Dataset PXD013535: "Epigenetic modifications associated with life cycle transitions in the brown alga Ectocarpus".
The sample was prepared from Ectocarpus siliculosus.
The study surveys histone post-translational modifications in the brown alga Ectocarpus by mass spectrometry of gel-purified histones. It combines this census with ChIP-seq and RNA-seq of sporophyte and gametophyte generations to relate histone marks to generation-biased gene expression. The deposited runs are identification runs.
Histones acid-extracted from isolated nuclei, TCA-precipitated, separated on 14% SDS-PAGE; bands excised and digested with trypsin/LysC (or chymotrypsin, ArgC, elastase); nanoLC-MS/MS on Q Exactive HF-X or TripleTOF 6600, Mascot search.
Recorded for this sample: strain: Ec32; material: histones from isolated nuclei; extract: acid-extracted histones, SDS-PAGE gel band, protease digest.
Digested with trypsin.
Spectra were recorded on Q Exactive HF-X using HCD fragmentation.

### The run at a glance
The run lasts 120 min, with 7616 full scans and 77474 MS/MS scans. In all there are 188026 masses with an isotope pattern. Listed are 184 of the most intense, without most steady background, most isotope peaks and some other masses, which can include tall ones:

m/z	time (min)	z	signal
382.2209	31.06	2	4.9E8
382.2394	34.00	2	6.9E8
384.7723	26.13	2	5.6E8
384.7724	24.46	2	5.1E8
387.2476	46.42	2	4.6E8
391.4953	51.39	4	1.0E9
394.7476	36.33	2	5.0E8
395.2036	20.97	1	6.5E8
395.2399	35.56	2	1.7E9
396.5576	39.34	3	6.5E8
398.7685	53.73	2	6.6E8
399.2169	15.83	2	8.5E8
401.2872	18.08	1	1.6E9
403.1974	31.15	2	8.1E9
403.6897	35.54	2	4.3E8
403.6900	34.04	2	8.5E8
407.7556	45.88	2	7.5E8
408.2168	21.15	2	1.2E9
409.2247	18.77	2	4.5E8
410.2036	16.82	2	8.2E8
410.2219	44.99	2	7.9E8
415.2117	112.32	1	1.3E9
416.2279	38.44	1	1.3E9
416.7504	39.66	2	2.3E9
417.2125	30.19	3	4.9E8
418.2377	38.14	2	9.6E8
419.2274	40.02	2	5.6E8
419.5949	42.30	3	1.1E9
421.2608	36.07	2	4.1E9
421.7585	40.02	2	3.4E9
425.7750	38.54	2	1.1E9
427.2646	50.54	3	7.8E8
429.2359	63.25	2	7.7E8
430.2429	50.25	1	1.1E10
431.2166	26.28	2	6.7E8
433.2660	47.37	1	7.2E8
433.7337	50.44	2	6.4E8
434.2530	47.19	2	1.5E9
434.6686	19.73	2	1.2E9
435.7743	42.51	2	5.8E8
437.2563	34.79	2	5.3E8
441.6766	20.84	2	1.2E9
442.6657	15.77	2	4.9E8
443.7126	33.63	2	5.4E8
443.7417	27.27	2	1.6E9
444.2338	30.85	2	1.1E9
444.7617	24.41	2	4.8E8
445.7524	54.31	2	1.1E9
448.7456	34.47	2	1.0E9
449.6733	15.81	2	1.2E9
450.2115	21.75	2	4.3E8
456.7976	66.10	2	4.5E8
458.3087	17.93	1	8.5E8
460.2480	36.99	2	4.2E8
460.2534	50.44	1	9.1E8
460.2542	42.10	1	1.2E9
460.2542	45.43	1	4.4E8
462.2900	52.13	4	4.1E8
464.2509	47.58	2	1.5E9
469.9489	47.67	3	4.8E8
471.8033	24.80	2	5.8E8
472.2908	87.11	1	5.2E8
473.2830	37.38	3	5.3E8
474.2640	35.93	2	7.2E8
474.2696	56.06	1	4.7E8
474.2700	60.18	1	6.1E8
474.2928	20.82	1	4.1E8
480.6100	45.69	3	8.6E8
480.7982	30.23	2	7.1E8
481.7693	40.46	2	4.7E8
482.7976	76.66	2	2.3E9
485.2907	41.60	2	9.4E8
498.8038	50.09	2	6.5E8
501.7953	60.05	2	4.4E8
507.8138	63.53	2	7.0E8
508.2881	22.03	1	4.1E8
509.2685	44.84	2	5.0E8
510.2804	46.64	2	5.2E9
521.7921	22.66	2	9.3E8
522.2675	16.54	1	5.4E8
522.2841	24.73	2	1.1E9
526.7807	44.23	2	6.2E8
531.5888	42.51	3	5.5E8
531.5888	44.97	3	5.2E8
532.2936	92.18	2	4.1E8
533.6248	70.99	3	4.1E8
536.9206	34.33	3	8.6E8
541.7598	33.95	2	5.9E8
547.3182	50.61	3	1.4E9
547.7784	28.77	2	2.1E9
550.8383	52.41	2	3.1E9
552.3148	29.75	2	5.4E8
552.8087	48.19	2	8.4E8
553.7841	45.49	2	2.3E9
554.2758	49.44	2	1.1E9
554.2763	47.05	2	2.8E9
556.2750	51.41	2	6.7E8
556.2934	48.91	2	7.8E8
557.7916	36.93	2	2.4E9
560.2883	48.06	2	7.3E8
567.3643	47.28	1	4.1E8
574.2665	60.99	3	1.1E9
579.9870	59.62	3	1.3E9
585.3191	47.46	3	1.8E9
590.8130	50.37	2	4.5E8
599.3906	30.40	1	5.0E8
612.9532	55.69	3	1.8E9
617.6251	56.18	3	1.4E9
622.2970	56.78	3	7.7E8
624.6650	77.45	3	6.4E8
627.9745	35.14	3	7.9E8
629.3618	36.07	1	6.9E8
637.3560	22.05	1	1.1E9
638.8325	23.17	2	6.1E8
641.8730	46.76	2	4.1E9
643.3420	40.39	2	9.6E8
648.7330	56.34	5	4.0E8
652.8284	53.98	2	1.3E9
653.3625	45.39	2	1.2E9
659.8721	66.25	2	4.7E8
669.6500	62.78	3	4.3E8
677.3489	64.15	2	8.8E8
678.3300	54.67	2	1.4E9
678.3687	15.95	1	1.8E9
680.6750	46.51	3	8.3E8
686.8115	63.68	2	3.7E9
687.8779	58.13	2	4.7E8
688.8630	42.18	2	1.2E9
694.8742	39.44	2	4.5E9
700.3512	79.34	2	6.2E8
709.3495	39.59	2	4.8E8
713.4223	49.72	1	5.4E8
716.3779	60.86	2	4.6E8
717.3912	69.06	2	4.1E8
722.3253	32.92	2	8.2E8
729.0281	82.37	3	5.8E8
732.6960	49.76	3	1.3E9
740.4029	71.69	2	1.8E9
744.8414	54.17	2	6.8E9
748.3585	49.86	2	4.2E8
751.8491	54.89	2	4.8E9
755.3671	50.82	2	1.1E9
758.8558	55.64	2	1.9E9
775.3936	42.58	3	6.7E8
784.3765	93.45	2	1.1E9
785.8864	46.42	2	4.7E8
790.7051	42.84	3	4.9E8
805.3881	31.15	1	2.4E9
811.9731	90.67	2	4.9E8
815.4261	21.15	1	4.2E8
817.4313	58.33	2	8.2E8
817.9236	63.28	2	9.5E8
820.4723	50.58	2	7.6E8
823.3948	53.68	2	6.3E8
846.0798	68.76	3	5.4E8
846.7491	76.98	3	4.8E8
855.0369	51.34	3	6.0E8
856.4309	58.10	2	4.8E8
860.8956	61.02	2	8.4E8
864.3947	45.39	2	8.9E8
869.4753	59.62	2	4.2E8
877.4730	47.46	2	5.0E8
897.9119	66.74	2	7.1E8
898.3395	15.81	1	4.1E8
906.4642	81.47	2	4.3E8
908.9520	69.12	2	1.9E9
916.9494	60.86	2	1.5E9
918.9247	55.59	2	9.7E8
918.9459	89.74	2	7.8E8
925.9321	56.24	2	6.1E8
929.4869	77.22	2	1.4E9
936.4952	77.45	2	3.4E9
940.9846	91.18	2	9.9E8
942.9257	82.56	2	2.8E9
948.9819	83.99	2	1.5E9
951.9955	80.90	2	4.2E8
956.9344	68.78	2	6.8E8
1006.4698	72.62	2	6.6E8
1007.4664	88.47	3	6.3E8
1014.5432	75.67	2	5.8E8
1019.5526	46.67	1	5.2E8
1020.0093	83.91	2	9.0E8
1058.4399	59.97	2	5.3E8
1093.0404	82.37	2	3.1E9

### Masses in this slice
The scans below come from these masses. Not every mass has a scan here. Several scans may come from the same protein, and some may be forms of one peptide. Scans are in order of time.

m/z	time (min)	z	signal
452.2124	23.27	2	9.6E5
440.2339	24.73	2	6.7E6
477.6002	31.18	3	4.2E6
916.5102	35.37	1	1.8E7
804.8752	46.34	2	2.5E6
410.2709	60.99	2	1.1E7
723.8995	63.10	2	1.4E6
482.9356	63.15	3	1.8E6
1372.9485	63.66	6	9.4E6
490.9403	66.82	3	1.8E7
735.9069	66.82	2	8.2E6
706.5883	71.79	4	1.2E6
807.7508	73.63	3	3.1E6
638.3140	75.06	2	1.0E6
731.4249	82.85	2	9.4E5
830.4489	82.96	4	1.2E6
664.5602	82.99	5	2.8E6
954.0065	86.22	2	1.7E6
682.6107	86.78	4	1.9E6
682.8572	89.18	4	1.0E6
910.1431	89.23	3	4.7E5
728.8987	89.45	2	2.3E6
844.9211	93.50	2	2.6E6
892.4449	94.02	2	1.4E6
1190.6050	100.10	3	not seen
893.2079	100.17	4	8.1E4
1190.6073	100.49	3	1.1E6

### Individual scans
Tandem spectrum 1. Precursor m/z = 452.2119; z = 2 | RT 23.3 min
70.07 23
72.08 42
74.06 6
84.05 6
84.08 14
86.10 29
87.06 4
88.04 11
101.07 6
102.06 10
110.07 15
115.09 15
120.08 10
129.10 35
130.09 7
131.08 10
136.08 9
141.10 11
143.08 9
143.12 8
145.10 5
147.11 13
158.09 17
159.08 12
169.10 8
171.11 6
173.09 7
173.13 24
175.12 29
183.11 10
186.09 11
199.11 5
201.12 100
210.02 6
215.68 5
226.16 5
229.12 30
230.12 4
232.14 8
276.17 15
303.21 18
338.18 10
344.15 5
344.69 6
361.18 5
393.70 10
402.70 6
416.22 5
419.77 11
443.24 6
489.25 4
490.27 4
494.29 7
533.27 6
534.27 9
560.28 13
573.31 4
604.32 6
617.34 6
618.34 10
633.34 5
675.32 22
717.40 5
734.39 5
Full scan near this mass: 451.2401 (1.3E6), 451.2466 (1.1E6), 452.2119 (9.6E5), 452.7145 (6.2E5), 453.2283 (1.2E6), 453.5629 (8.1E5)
Assignments: 175.12 (y1+); 232.14 (y2+); 361.18 (y3+); 489.25 (y4+); 560.28 (y5+); 229.12 (b2+); 344.15 (b3+); 158.09 (y1-NH3+); 88.04 (a1+); 201.12 (a2+); 84.05 (immonium E-H2O); 86.10 (immonium L/I); 101.07 (immonium Q); 102.06 (immonium E)
Hits: {"DLDAQEGR": "99%"}

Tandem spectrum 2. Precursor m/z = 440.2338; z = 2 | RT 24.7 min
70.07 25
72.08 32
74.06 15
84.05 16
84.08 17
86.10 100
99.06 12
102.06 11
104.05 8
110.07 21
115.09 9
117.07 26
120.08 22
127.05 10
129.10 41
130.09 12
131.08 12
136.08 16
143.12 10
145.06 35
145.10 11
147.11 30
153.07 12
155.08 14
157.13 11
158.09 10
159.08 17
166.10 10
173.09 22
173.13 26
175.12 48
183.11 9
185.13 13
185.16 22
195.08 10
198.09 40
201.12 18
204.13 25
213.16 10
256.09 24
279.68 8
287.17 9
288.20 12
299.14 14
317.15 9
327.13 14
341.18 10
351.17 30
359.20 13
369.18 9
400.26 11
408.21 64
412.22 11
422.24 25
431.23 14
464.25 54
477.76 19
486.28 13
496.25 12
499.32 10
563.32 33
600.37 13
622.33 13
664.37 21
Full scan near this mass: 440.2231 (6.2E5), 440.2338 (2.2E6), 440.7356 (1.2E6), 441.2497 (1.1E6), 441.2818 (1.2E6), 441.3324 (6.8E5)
Assignments: 147.11 (y1+); 204.13 (y2+); 351.17 (y3+); 464.25 (y4+); 563.32 (y5+); 664.37 (y6+); 145.06 (b2+); 317.15 (b4+); 129.10 (y1-H2O+); 130.09 (y1-NH3+); 287.17 (y3-CH4SO+); 400.26 (y4-CH4SO+); 499.32 (y5-CH4SO+); 600.37 (y6-CH4SO+); 359.20 (y7-H2O++); 127.05 (b2-H2O+); 198.09 (b3-H2O+); 299.14 (b4-H2O+); 117.07 (a2+); 431.23 (prec-H2O++); 72.08 (immonium V); 74.06 (immonium T); 84.08 (immonium K-NH3); 86.10 (immonium L/I); 104.05 (immonium M)
Hits: {"GSATVLM(ox)GK": "99%"}

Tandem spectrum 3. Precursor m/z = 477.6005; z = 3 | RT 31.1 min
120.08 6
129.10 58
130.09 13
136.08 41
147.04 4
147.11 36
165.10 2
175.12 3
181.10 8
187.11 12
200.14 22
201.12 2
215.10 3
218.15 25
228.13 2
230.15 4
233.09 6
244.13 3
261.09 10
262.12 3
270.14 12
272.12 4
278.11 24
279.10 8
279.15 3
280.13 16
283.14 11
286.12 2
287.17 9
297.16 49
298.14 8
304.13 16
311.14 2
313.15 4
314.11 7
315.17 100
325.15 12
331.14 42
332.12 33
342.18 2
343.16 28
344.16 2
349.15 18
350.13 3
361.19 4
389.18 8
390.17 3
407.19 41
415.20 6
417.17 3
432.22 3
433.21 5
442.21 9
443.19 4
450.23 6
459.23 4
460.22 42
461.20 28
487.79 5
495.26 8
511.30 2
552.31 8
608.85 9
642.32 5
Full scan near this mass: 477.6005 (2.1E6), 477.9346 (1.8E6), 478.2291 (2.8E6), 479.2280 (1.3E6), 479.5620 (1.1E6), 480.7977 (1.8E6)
Assignments: 175.12 (y1+); 511.30 (y5+); 487.79 (y9++); 552.31 (y10++); 608.85 (y11++); 215.10 (b2+); 187.11 (a2+)
Hits: {"DVIEAHRVPAPAR": "45%"}

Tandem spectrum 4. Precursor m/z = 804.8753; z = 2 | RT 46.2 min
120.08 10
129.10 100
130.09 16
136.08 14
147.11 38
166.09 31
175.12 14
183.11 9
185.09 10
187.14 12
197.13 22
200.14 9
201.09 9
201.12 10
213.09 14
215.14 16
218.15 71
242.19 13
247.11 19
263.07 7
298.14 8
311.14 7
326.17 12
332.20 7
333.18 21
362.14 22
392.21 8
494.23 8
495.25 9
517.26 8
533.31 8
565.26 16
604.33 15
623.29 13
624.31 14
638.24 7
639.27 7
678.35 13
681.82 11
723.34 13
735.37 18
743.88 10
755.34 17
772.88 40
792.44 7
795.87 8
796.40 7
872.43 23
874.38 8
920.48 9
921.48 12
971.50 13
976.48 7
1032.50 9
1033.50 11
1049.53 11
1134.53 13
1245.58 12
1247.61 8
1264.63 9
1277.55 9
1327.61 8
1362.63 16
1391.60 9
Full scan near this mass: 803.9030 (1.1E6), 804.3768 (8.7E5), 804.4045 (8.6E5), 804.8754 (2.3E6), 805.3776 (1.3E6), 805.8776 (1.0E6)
Assignments: none
Hits: unidentified

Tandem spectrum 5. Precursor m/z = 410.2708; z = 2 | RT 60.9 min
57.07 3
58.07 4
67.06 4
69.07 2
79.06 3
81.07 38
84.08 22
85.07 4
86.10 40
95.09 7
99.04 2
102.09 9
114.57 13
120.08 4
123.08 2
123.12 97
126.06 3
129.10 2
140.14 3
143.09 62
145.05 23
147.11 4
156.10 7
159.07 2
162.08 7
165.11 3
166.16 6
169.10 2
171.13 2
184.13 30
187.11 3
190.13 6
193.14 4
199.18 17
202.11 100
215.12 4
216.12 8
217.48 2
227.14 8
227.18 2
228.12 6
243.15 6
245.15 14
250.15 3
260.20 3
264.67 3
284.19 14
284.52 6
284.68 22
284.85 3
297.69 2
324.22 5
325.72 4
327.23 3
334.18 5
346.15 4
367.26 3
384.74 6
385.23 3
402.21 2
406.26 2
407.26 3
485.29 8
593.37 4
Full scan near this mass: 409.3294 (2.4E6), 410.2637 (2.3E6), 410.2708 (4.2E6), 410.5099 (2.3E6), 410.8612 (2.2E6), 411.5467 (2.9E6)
Assignments: none
Hits: no peptide assigned

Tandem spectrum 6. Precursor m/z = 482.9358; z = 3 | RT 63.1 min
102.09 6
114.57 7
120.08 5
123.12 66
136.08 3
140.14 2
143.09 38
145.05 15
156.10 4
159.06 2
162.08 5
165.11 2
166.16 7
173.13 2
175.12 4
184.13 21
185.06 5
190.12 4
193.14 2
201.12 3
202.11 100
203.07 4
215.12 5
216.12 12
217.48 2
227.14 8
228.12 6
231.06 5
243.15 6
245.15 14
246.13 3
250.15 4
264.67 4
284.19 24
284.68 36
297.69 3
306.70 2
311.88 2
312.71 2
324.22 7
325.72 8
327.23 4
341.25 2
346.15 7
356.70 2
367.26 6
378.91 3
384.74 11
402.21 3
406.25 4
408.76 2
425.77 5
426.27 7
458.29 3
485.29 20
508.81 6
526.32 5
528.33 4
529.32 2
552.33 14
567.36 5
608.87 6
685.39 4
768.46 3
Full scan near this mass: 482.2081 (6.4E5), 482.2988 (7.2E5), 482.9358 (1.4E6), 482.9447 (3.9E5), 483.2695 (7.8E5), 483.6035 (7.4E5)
Assignments: 175.12 (y1+); 408.76 (y7++); 458.29 (y8++); 508.81 (y9++); 552.33 (y10++); 608.87 (y11++); 231.06 (b2+); 203.07 (a2+)
Hits: {"DDLSTVTLSALRR": "90%"}

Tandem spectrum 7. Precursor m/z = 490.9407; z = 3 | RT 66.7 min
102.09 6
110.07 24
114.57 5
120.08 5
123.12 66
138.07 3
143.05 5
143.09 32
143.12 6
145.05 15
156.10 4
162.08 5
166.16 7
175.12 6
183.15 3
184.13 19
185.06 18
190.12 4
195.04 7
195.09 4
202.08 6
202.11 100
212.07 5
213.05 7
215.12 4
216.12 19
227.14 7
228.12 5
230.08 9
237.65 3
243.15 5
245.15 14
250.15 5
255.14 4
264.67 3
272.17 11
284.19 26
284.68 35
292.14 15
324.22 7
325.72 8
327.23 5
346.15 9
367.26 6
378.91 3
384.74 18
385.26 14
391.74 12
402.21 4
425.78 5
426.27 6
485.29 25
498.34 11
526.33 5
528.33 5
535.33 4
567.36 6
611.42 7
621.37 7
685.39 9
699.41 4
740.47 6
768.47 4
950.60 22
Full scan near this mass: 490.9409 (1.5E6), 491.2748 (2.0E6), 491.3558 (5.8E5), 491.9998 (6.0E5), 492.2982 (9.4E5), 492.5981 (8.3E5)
Assignments: 175.12 (y1+); 272.17 (y2+); 385.26 (y3+); 498.34 (y4+); 611.42 (y5+); 740.47 (y6+); 950.60 (y8+); 621.37 (y11++); 230.08 (b2+); 255.14 (y2-NH3+); 535.33 (y9-H2O++); 212.07 (b2-H2O+); 213.05 (b2-NH3+); 202.08 (a2+); 110.07 (immonium H)
Hits: {"DNPGHPLELILPR": "99%"}

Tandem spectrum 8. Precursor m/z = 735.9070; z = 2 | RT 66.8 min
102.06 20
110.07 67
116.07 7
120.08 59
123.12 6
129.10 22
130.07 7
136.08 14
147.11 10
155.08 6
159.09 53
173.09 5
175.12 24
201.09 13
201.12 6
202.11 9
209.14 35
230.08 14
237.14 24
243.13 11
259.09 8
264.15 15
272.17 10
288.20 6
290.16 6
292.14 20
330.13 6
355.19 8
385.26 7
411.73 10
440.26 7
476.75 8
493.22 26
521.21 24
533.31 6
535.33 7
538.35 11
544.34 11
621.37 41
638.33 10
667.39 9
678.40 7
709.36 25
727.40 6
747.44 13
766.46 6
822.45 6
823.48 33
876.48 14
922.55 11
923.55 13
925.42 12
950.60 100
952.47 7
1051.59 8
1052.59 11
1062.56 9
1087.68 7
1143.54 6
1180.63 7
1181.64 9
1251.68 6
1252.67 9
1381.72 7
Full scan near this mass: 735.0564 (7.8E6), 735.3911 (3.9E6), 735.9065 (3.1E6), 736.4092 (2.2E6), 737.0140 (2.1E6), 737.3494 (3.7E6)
The same neutral mass as scan 7, in a different charge state and at about the same time. Shared peaks include that scan's b2+, y1+, y2+, y3+, y8+ and y11++.
Assignments: 175.12 (y1+); 272.17 (y2+); 385.26 (y3+); 950.60 (y8+); 544.34 (y9++); 621.37 (y11++); 678.40 (y12++); 230.08 (b2+); 521.21 (b5+); 535.33 (y9-H2O++); 1181.64 (b11-H2O+); 493.22 (a5+); 727.40 (prec-NH3++); 292.14 (PGH internal); 102.06 (immonium E); 110.07 (immonium H)
Hits: {"DNPGHPLELILPR": "99%"}
Apparently also in the isolation window: HVASSVGALEAEEVGVEHLLR, 3+, precursor 734.72. Ions: 237.14 (b2+); 288.20 (y2+); 538.35 (y4+); 638.33 (b7+); 667.39 (y5+); 709.36 (b8+); 766.46 (y6+); 822.45 (b9+); 823.48 (y7+); 922.55 (y8+); 1051.59 (y9+); 1180.63 (y10+); 1251.68 (y11+)

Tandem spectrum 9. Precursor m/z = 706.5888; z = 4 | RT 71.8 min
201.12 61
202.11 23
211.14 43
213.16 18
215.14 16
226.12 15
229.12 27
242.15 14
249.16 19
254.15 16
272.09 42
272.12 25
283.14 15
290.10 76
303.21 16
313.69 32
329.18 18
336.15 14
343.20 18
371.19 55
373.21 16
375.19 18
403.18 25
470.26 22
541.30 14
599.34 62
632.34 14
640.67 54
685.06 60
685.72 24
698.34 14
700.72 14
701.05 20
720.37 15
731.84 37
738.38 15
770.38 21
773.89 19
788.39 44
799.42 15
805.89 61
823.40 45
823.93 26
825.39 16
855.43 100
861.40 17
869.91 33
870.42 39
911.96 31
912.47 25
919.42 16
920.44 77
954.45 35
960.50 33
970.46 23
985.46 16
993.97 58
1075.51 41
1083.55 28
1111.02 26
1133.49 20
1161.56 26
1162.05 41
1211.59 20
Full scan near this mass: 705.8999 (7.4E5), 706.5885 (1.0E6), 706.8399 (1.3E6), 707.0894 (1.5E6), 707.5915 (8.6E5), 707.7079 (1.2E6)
Assignments: 303.21 (y2+); 632.34 (y5+); 731.84 (y12++); 788.39 (y13++); 869.91 (y14++); 920.44 (y15++); 993.97 (y16++); 1075.51 (y17++); 1111.02 (y18++); 1161.56 (y19++); 290.10 (b3+); 403.18 (b4+); 861.40 (y14-NH3++); 985.46 (y16-NH3++); 272.09 (b3-H2O+); 375.19 (a4+); 329.18 (AEK internal); 336.15 (TAY internal); 870.42 (y14++ 13C)
Hits: {"SSDLVTAYFTYLSNKDEEQEAEKR": "99%"}

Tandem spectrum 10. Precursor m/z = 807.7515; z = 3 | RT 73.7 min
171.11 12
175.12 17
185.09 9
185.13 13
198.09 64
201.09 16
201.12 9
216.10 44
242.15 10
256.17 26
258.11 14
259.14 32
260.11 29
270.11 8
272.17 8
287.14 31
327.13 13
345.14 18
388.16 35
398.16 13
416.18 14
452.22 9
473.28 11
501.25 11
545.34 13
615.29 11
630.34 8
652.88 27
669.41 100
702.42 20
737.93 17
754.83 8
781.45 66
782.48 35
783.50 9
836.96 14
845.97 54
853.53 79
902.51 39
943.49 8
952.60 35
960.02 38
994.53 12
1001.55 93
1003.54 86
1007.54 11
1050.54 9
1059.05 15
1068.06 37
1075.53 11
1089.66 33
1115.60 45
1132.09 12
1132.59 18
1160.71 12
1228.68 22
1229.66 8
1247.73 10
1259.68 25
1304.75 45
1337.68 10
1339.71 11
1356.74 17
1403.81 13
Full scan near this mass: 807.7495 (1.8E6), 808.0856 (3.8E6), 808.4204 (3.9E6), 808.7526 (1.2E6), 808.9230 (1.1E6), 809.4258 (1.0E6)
Assignments: 175.12 (y1+); 473.28 (y4+); 669.41 (y6+); 853.53 (y8+); 952.60 (y9+); 1089.66 (y10+); 545.34 (y10++); 1247.73 (y12+); 1304.75 (y13+); 652.88 (y13++); 1403.81 (y14+); 737.93 (y15++); 781.45 (y16++); 845.97 (y17++); 902.51 (y18++); 960.02 (y19++); 1003.54 (y20++); 1068.06 (y21++); 1132.09 (y23++); 216.10 (b3+); 287.14 (b4+); 416.18 (b5+); 836.96 (y17-H2O++); 994.53 (y20-H2O++); 1059.05 (y21-H2O++); 198.09 (b3-H2O+); 259.14 (a4+); 171.11 (AV internal); 185.13 (AL internal); 201.09 (AE internal); 258.11 (GAE internal); 345.14 (SGAE internal); 1132.59 (y23++ 13C)
Hits: {"ASGAESDLESAVGSAHVALPVALNR": "99%"}

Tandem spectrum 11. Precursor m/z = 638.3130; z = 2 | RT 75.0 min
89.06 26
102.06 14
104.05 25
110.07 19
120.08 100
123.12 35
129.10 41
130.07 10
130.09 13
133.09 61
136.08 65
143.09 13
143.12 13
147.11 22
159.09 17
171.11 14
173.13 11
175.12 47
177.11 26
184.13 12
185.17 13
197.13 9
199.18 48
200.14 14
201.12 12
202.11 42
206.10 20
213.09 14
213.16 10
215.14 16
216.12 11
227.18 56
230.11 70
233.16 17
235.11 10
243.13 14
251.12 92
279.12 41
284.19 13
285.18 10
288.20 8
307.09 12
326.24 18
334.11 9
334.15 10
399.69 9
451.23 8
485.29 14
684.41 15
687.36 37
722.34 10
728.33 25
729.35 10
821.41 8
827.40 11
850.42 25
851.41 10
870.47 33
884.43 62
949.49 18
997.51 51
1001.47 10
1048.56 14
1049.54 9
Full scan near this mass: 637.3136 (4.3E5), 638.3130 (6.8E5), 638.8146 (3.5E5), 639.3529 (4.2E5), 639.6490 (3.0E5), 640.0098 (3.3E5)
Assignments: 175.12 (y1+); 451.23 (y3+); 728.33 (y5+); 827.40 (y6+); 884.43 (y7+); 997.51 (y8+); 279.12 (b2+); 251.12 (a2+); 102.06 (immonium E); 104.05 (immonium M); 120.08 (immonium F); 136.08 (immonium Y)
Hits: {"MFLGVNYFER": "99%"}

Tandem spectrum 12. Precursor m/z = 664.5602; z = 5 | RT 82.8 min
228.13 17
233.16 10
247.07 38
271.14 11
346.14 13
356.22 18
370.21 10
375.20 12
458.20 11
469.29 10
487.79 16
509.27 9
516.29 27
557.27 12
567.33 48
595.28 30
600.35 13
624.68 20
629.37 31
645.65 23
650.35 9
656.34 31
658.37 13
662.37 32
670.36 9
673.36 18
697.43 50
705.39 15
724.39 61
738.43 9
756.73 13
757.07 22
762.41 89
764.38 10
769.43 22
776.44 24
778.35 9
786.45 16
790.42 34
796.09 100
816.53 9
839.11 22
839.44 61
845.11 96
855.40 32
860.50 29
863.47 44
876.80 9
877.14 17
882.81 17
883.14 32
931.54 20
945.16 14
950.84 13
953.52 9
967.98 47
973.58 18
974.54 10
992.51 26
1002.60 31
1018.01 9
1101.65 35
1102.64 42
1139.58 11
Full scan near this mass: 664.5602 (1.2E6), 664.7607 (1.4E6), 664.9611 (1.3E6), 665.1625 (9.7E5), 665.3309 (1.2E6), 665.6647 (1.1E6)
Assignments: 487.79 (y9++); 567.33 (y15+++); 624.68 (y17+++); 662.37 (y18+++); 705.39 (y19+++); 724.39 (y20+++); 762.41 (y21+++); 796.09 (y22+++); 845.11 (y23+++); 882.81 (y24+++); 950.84 (y26+++); 370.21 (b4+); 673.36 (b7+); 786.45 (b8+); 509.27 (b6-NH3+); 656.34 (b7-NH3+); 769.43 (b8-NH3+); 271.14 (VGN internal); 883.14 (y24+++ 13C)
Hits: {"VVGNVGFIFTNGELGDIRDVIEAHRVPAPAR": "90%"}
Apparently also in the isolation window: THNLEPYFESFINNLR, 3+, precursor 665.33. Ions: 516.29 (y4+); 595.28 (b5+); 629.37 (y5+); 776.44 (y6+); 855.40 (b7+); 863.47 (y7+); 992.51 (y8+); 1139.58 (y9+)

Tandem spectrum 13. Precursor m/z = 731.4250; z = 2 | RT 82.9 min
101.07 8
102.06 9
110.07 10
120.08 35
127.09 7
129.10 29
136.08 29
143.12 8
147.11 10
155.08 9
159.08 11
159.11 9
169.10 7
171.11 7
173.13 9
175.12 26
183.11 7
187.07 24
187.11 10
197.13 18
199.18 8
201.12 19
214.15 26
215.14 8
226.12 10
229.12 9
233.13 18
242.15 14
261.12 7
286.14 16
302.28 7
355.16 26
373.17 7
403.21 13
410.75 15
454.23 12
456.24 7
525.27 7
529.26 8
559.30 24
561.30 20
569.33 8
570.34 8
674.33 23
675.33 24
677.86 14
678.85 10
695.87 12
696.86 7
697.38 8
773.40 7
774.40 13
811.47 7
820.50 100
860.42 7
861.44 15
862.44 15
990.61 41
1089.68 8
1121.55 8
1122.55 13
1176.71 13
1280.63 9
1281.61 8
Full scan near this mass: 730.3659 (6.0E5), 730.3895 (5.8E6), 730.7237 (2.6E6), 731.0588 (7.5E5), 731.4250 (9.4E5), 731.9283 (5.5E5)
Assignments: 175.12 (y1+); 820.50 (y8+); 410.75 (y8++); 990.61 (y10+); 1089.68 (y11+); 1176.71 (y12+); 187.07 (b2+); 286.14 (b3+); 373.17 (b4+); 529.26 (b6+); 355.16 (b4-H2O+); 454.23 (b5-H2O+); 159.08 (a2+); 226.12 (AGP internal); 242.15 (LAG internal)
Hits: {"DAVSVGLPPLAGPLR": "99%"}

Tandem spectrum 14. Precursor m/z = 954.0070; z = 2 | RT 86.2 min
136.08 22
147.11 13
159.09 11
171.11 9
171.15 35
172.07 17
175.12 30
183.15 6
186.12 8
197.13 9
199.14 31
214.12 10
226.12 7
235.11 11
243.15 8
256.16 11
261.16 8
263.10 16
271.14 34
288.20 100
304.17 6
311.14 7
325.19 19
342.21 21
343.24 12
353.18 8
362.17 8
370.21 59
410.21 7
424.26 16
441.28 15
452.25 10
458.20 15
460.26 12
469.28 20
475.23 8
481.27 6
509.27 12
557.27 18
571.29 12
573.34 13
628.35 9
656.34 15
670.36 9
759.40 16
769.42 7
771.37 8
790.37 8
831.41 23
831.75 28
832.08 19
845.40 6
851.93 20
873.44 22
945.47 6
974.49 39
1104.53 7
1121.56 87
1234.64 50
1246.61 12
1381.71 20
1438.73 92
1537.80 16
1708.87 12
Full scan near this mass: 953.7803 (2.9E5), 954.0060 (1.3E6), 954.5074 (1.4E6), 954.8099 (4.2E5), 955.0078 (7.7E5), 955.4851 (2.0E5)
Assignments: 175.12 (y1+); 288.20 (y2+); 460.26 (y4+); 573.34 (y5+); 759.40 (y7+); 873.44 (y8+); 974.49 (y9+); 1121.56 (y10+); 1234.64 (y11+); 1381.71 (y12+); 1438.73 (y13+); 1537.80 (y14+); 1708.87 (y16+); 199.14 (b2+); 256.16 (b3+); 370.21 (b4+); 469.28 (b5+); 1104.53 (y10-NH3+); 353.18 (b4-NH3+); 452.25 (b5-NH3+); 509.27 (b6-NH3+); 656.34 (b7-NH3+); 171.15 (a2+); 342.21 (a4+); 441.28 (a5+); 171.11 (LG internal); 172.07 (GN internal); 186.12 (NV-CO internal); 214.12 (NV internal); 261.16 (FI internal); 271.14 (VGN internal); 304.17 (VGF internal)
Hits: {"VVGNVGFIFTNGELGDIR": "99%"}

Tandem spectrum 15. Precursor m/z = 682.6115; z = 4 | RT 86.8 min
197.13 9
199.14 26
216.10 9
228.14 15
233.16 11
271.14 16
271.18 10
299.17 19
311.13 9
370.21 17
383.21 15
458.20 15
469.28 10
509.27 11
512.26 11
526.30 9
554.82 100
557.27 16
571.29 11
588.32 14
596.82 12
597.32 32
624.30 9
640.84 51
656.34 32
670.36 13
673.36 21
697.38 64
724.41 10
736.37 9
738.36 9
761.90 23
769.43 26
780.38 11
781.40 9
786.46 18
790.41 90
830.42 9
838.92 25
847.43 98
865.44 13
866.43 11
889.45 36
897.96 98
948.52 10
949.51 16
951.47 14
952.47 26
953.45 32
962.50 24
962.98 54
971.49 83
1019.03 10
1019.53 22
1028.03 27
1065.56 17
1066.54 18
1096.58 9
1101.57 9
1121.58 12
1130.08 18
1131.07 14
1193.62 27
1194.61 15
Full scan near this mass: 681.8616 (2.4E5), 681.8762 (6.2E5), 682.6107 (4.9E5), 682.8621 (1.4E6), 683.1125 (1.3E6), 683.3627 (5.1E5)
Compared with scan 12, this peptide measures about 591.35 Da lighter. Shared peaks include scan 12's b4+, b7+ and b8+.
Assignments: 383.21 (y3+); 512.26 (y4+); 724.41 (y6+); 554.82 (y9++); 640.84 (y11++); 697.38 (y12++); 761.90 (y13++); 790.41 (y14++); 847.43 (y15++); 897.96 (y16++); 971.49 (y17++); 1028.03 (y18++); 1101.57 (y19++); 1130.08 (y20++); 199.14 (b2+); 370.21 (b4+); 469.28 (b5+); 526.30 (b6+); 673.36 (b7+); 786.46 (b8+); 838.92 (y15-NH3++); 889.45 (y16-NH3++); 962.50 (y17-H2O++); 962.98 (y17-NH3++); 1019.03 (y18-H2O++); 1019.53 (y18-NH3++); 1121.58 (y20-NH3++); 509.27 (b6-NH3+); 656.34 (b7-NH3+); 769.43 (b8-NH3+); 216.10 (TN internal); 271.14 (VGN internal)
Hits: {"VVGNVGFIFTNGELGDIRDVIEAHR": "99%"}

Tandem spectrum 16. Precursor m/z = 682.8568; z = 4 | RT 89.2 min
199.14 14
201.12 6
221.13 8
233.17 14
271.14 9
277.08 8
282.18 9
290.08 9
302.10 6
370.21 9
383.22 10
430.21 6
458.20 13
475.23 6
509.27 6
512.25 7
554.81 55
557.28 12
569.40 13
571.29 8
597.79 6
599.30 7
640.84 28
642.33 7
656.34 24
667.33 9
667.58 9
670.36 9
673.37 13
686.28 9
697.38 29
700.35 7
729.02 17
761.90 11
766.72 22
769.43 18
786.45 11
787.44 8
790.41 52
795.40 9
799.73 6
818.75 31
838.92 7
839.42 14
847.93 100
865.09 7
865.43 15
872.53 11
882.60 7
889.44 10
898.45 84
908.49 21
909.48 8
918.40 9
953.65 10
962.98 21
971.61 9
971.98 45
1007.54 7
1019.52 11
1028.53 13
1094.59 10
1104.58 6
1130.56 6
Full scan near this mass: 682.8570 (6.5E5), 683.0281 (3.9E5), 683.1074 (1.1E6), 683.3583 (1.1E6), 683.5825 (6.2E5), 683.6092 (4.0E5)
Compared with scan 15, the neutral mass is about 0.98 Da heavier. Shared peaks include scan 15's b8+, y3+, y4+, y9++, y11++, y12++, y13++ and y14++. Moved by the same mass, divided by the ion's charge: that scan's y15++ to 847.93, y16++ to 898.45, y17++ to 971.98, y18++ to 1028.53.
Assignments: 383.22 (y3+); 512.25 (y4+); 554.81 (y9++); 640.84 (y11++); 697.38 (y12++); 761.90 (y13++); 790.41 (y14++); 847.93 (y15++); 898.45 (y16++); 599.30 (y16+++); 971.98 (y17++); 1028.53 (y18++); 199.14 (b2+); 370.21 (b4+); 673.37 (b7+); 786.45 (b8+); 838.92 (y15-H2O++); 839.42 (y15-NH3++); 889.44 (y16-H2O++); 962.98 (y17-H2O++); 1019.52 (y18-H2O++); 509.27 (b6-NH3+); 656.34 (b7-NH3+); 769.43 (b8-NH3+); 271.14 (VGN internal); 302.10 (N(deam)GE internal)
Hits: {"VVGNVGFIFTN(deam)GELGDIRDVIEAHR": "99%"}

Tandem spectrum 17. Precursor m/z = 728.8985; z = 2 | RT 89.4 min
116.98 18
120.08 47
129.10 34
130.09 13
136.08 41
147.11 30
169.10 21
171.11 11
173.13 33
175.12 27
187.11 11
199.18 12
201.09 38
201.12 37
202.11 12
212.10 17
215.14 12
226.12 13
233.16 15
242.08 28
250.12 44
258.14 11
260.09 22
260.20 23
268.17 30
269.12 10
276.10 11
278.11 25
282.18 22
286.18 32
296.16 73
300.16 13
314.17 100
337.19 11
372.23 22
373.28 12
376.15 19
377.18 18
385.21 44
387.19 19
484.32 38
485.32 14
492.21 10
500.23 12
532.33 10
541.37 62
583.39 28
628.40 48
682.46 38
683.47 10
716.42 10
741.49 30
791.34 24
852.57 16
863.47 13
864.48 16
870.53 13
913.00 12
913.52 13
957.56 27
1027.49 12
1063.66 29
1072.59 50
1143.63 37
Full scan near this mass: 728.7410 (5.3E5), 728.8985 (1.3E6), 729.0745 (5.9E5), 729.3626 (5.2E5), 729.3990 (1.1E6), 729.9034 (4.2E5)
Assignments: 147.11 (y1+); 260.20 (y2+); 373.28 (y3+); 541.37 (y5+); 628.40 (y6+); 741.49 (y7+); 870.53 (y8+); 957.56 (y9+); 1072.59 (y10+); 1143.63 (y11+); 201.09 (b2+); 314.17 (b3+); 385.21 (b4+); 500.23 (b5+); 129.10 (y1-H2O+); 130.09 (y1-NH3+); 296.16 (b3-H2O+); 286.18 (a3+); 169.10 (PA internal); 173.13 (SL-CO internal); 201.12 (SL internal); 282.18 (PAL internal); 300.16 (LAD internal); 387.19 (SLAD internal)
Hits: {"(ac)-ASLADSELSPALLK": "99%"}

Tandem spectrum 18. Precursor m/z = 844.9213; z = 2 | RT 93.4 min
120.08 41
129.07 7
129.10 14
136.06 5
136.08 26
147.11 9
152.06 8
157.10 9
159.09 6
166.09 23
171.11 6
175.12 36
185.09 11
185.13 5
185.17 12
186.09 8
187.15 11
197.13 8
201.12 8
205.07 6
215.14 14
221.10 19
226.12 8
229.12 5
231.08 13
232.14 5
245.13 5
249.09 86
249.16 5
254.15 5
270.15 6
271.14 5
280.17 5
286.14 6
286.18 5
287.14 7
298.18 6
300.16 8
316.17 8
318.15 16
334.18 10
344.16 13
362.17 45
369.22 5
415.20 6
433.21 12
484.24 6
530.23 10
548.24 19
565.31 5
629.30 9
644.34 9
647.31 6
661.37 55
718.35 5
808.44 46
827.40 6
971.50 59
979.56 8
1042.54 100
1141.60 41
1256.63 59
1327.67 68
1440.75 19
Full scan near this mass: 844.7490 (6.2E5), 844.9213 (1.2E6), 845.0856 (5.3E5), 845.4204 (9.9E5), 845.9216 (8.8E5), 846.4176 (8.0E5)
Assignments: 175.12 (y1+); 661.37 (y5+); 808.44 (y6+); 971.50 (y7+); 1042.54 (y8+); 1141.60 (y9+); 1256.63 (y10+); 1327.67 (y11+); 1440.75 (y12+); 249.09 (b2+); 362.17 (b3+); 433.21 (b4+); 548.24 (b5+); 647.31 (b6+); 718.35 (b7+); 287.14 (y2-NH3+); 644.34 (y5-NH3+); 185.09 (b2-CH4SO+); 231.08 (b2-H2O+); 298.18 (b3-CH4SO+); 344.16 (b3-H2O+); 369.22 (b4-CH4SO+); 415.20 (b4-H2O+); 484.24 (b5-CH4SO+); 530.23 (b5-H2O+); 629.30 (b6-H2O+); 221.10 (a2+); 334.18 (a3+); 171.11 (VA internal); 185.13 (LA internal); 187.15 (TL-CO internal); 197.13 (TL-H2O internal); 215.14 (TL internal); 245.13 (FP internal); 286.14 (ADV internal); 286.18 (TLA internal); 300.16 (LAD internal); 120.08 (immonium F); 136.08 (immonium Y)
Hits: {"M(ox)TLADVAYFPFLER": "99%"}

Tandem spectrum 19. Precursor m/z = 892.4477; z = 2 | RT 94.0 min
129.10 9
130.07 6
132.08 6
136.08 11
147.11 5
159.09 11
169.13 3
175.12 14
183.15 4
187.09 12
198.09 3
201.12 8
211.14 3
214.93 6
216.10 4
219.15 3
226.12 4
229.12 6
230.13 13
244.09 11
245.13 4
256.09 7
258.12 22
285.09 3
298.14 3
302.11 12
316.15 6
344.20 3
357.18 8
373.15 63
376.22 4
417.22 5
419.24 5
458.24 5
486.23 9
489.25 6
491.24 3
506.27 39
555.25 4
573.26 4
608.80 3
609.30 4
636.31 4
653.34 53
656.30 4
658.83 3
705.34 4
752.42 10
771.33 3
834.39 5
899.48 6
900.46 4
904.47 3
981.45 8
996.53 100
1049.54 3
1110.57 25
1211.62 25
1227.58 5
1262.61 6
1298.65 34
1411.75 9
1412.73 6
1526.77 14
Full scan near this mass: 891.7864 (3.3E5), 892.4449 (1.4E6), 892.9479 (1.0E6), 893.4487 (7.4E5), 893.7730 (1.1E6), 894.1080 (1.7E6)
Assignments: 175.12 (y1+); 506.27 (y4+); 653.34 (y5+); 752.42 (y6+); 899.48 (y7+); 996.53 (y8+); 1110.57 (y9+); 1211.62 (y10+); 1298.65 (y11+); 1411.75 (y12+); 1526.77 (y13+); 258.12 (b2+); 373.15 (b3+); 486.23 (b4+); 573.26 (b5+); 489.25 (y4-NH3+); 636.31 (y5-NH3+); 555.25 (b5-H2O+); 656.30 (b6-H2O+); 771.33 (b7-NH3+); 230.13 (a2+); 458.24 (a4+); 198.09 (TN-H2O internal); 201.12 (LS internal); 216.10 (TN internal); 229.12 (DL internal); 245.13 (PF internal); 298.14 (DLS-H2O internal); 302.11 (WD internal); 316.15 (DLS internal); 344.20 (PFV internal); 136.08 (immonium Y); 159.09 (immonium W)
Hits: {"AWDLSTNPFVFPYAR": "99%"}

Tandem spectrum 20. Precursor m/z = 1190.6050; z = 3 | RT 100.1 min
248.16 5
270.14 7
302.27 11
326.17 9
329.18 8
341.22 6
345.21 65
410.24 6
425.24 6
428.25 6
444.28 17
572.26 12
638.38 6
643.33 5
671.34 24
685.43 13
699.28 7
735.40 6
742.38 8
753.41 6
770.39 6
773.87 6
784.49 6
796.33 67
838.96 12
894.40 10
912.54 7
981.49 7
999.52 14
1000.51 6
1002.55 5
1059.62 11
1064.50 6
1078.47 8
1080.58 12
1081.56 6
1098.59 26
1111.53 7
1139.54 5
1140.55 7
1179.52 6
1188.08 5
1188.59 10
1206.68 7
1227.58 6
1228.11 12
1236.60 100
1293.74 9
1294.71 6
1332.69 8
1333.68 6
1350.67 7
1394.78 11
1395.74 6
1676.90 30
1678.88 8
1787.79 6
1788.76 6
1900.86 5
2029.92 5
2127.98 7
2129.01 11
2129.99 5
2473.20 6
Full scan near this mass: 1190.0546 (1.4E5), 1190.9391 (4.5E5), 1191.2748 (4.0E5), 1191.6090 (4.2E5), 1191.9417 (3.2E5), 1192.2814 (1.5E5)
Assignments: none
Hits: unknown

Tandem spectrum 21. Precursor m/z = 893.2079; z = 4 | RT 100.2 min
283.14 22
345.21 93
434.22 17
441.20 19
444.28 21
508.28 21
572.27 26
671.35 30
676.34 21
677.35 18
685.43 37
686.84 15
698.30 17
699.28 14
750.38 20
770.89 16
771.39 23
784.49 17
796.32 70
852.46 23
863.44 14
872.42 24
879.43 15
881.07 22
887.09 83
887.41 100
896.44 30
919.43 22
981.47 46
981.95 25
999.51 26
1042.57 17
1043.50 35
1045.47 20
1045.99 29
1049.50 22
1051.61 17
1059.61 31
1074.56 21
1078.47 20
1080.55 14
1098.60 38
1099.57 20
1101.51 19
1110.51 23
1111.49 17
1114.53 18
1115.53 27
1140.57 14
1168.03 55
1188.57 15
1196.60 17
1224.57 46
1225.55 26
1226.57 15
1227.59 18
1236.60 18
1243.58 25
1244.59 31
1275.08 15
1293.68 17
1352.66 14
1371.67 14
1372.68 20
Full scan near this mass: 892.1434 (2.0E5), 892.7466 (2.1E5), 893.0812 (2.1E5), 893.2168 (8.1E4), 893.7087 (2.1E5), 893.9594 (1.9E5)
Assignments: none
Hits: no reliable match

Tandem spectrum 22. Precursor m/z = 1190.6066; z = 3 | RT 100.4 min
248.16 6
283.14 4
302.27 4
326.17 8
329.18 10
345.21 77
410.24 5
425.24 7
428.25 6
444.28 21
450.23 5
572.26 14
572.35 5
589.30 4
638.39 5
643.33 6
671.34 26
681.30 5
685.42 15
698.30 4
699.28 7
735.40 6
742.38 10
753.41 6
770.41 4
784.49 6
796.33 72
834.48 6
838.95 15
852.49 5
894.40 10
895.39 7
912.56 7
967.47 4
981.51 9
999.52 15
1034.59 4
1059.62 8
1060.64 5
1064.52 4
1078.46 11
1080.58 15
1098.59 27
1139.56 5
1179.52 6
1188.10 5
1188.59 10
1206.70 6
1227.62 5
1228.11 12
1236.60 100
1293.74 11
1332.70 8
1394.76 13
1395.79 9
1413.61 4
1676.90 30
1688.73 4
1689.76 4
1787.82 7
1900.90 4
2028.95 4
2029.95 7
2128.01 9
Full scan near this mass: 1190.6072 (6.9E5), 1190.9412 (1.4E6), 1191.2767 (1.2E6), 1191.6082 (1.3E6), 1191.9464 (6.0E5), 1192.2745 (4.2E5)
Assignments: 248.16 (y2+); 345.21 (y3+); 444.28 (y4+); 685.42 (y6+); 784.49 (y7+); 912.56 (y8+); 1059.62 (y9+); 1206.70 (y10+); 1394.76 (y12+); 1676.90 (y15+); 838.95 (y15++); 1139.56 (y21++); 428.25 (b5+); 638.39 (b7+); 753.41 (b8+); 852.49 (b9+); 999.52 (b10+); 1098.59 (b11+); 1228.11 (y23-NH3++); 410.24 (b5-H2O+); 735.40 (b8-H2O+); 834.48 (b9-H2O+); 981.51 (b10-H2O+); 1034.59 (b11-CH4SO+); 1080.58 (b11-H2O+); 283.14 (PGQ internal); 326.17 (PID internal); 329.18 (GSIA internal); 425.24 (PIDV internal); 450.23 (PPGPT internal); 671.34 (PIDVM(ox)V internal)
Hits: {"VGSIAPIDVM(ox)VPPGPTGC(pam)DPGQTSFFQVLQVPTK": "70%"}

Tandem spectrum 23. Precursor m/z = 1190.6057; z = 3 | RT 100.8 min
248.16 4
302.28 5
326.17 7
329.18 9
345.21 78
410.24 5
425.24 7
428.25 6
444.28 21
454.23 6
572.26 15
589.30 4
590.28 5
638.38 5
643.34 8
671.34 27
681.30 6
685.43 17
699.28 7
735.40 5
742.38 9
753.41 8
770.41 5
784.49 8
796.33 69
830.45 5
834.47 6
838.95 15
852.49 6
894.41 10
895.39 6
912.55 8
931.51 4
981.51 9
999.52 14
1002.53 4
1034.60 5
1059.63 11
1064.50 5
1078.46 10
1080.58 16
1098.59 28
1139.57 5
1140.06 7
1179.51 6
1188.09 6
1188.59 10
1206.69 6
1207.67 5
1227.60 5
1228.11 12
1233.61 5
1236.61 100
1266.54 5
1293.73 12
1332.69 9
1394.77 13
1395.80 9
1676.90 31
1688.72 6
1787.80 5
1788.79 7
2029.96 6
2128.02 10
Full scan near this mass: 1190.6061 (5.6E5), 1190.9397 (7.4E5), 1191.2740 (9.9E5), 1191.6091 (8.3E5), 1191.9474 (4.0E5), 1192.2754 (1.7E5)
Assignments: 248.16 (y2+); 345.21 (y3+); 444.28 (y4+); 685.43 (y6+); 784.49 (y7+); 912.55 (y8+); 1059.63 (y9+); 1206.69 (y10+); 1293.73 (y11+); 1394.77 (y12+); 1676.90 (y15+); 838.95 (y15++); 1139.57 (y21++); 1188.09 (y22++); 1236.61 (y23++); 428.25 (b5+); 638.38 (b7+); 753.41 (b8+); 852.49 (b9+); 999.52 (b10+); 1098.59 (b11+); 830.45 (y15-NH3++); 1227.60 (y23-H2O++); 1228.11 (y23-NH3++); 410.24 (b5-H2O+); 735.40 (b8-H2O+); 834.47 (b9-H2O+); 981.51 (b10-H2O+); 1080.58 (b11-H2O+); 2029.96 (b21-H2O+); 326.17 (PID internal); 329.18 (GSIA internal); 425.24 (PIDV internal); 671.34 (PIDVM(ox)V internal); 1188.59 (y22++ 13C)
Hits: {"VGSIAPIDVM(ox)VPPGPTGC(pam)DPGQTSFFQVLQVPTK": "70%"}

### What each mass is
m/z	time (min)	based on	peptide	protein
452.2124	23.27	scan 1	DLDAQEGR	Uncharacterized protein (D7FVF2)
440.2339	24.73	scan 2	GSATVLM(ox)GK	60S acidic ribosomal protein P0 (D8LP25)
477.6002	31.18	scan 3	DVIEAHRVPAPAR (only a guess)	60S acidic ribosomal protein P0 (D8LP25), if the peptide is right
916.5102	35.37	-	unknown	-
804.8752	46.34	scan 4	unknown	-
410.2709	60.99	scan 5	unknown	-
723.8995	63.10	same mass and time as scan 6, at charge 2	DDLSTVTLSALRR	Uncharacterized protein (D7FVF2)
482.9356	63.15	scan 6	DDLSTVTLSALRR	Uncharacterized protein (D7FVF2)
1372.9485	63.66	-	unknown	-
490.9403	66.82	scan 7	DNPGHPLELILPR	60S acidic ribosomal protein P0 (D8LP25)
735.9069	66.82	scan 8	DNPGHPLELILPR	60S acidic ribosomal protein P0 (D8LP25)
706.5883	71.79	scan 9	SSDLVTAYFTYLSNKDEEQEAEKR	GST
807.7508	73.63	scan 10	ASGAESDLESAVGSAHVALPVALNR	Uncharacterized protein (D7FVF2)
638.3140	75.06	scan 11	MFLGVNYFER	GST
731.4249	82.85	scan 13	DAVSVGLPPLAGPLR	BRO1 domain-containing protein (D7FU11)
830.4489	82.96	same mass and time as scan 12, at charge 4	VVGNVGFIFTNGELGDIRDVIEAHRVPAPAR	60S acidic ribosomal protein P0 (D8LP25)
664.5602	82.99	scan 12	VVGNVGFIFTNGELGDIRDVIEAHRVPAPAR	60S acidic ribosomal protein P0 (D8LP25)
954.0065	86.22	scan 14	VVGNVGFIFTNGELGDIR	60S acidic ribosomal protein P0 (D8LP25)
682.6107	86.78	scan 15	VVGNVGFIFTNGELGDIRDVIEAHR	60S acidic ribosomal protein P0 (D8LP25)
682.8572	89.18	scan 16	VVGNVGFIFTN(deam)GELGDIRDVIEAHR	60S acidic ribosomal protein P0 (D8LP25)
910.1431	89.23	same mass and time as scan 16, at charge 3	VVGNVGFIFTN(deam)GELGDIRDVIEAHR	60S acidic ribosomal protein P0 (D8LP25)
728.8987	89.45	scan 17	(ac)-ASLADSELSPALLK	BRO1 domain-containing protein (D7FU11)
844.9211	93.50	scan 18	M(ox)TLADVAYFPFLER	GST
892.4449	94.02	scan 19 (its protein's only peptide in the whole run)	AWDLSTNPFVFPYAR	Thioesterase domain-containing protein (D7FYV9) (rests on one peptide)
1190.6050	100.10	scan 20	unknown	-
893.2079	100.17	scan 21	unknown	-
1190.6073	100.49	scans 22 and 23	VGSIAPIDVM(ox)VPPGPTGC(pam)DPGQTSFFQVLQVPTK (uncertain)	60S acidic ribosomal protein P0 (D8LP25), if the peptide is right

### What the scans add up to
- Scans 1, 6 and 10: 3 peptides of Uncharacterized protein (Esi_0029_0139, D7FVF2). These scans cover residues 157-164, 185-197 and 257-281 of its 345 residues.
- Scans 2, 7, 8, 12, 14, 15 and 16: 5 peptides of 60S acidic ribosomal protein P0 (Esi_0052_0041, D8LP25). These scans cover residues 10-18 and 32-75 of its 285 residues. Scans 3, 22 and 23 may belong here too.
- Scans 9, 11 and 18: 3 peptides of Glutathione S-transferase (GST, D8LMK1). These scans cover residues 158-181, 217-230 and 280-289 of its 295 residues.
- Scans 13 and 17: 2 peptides of BRO1 domain-containing protein (Esi_0262_0036, D7FU11). These scans cover residues 2-15 and 285-299 of its 401 residues.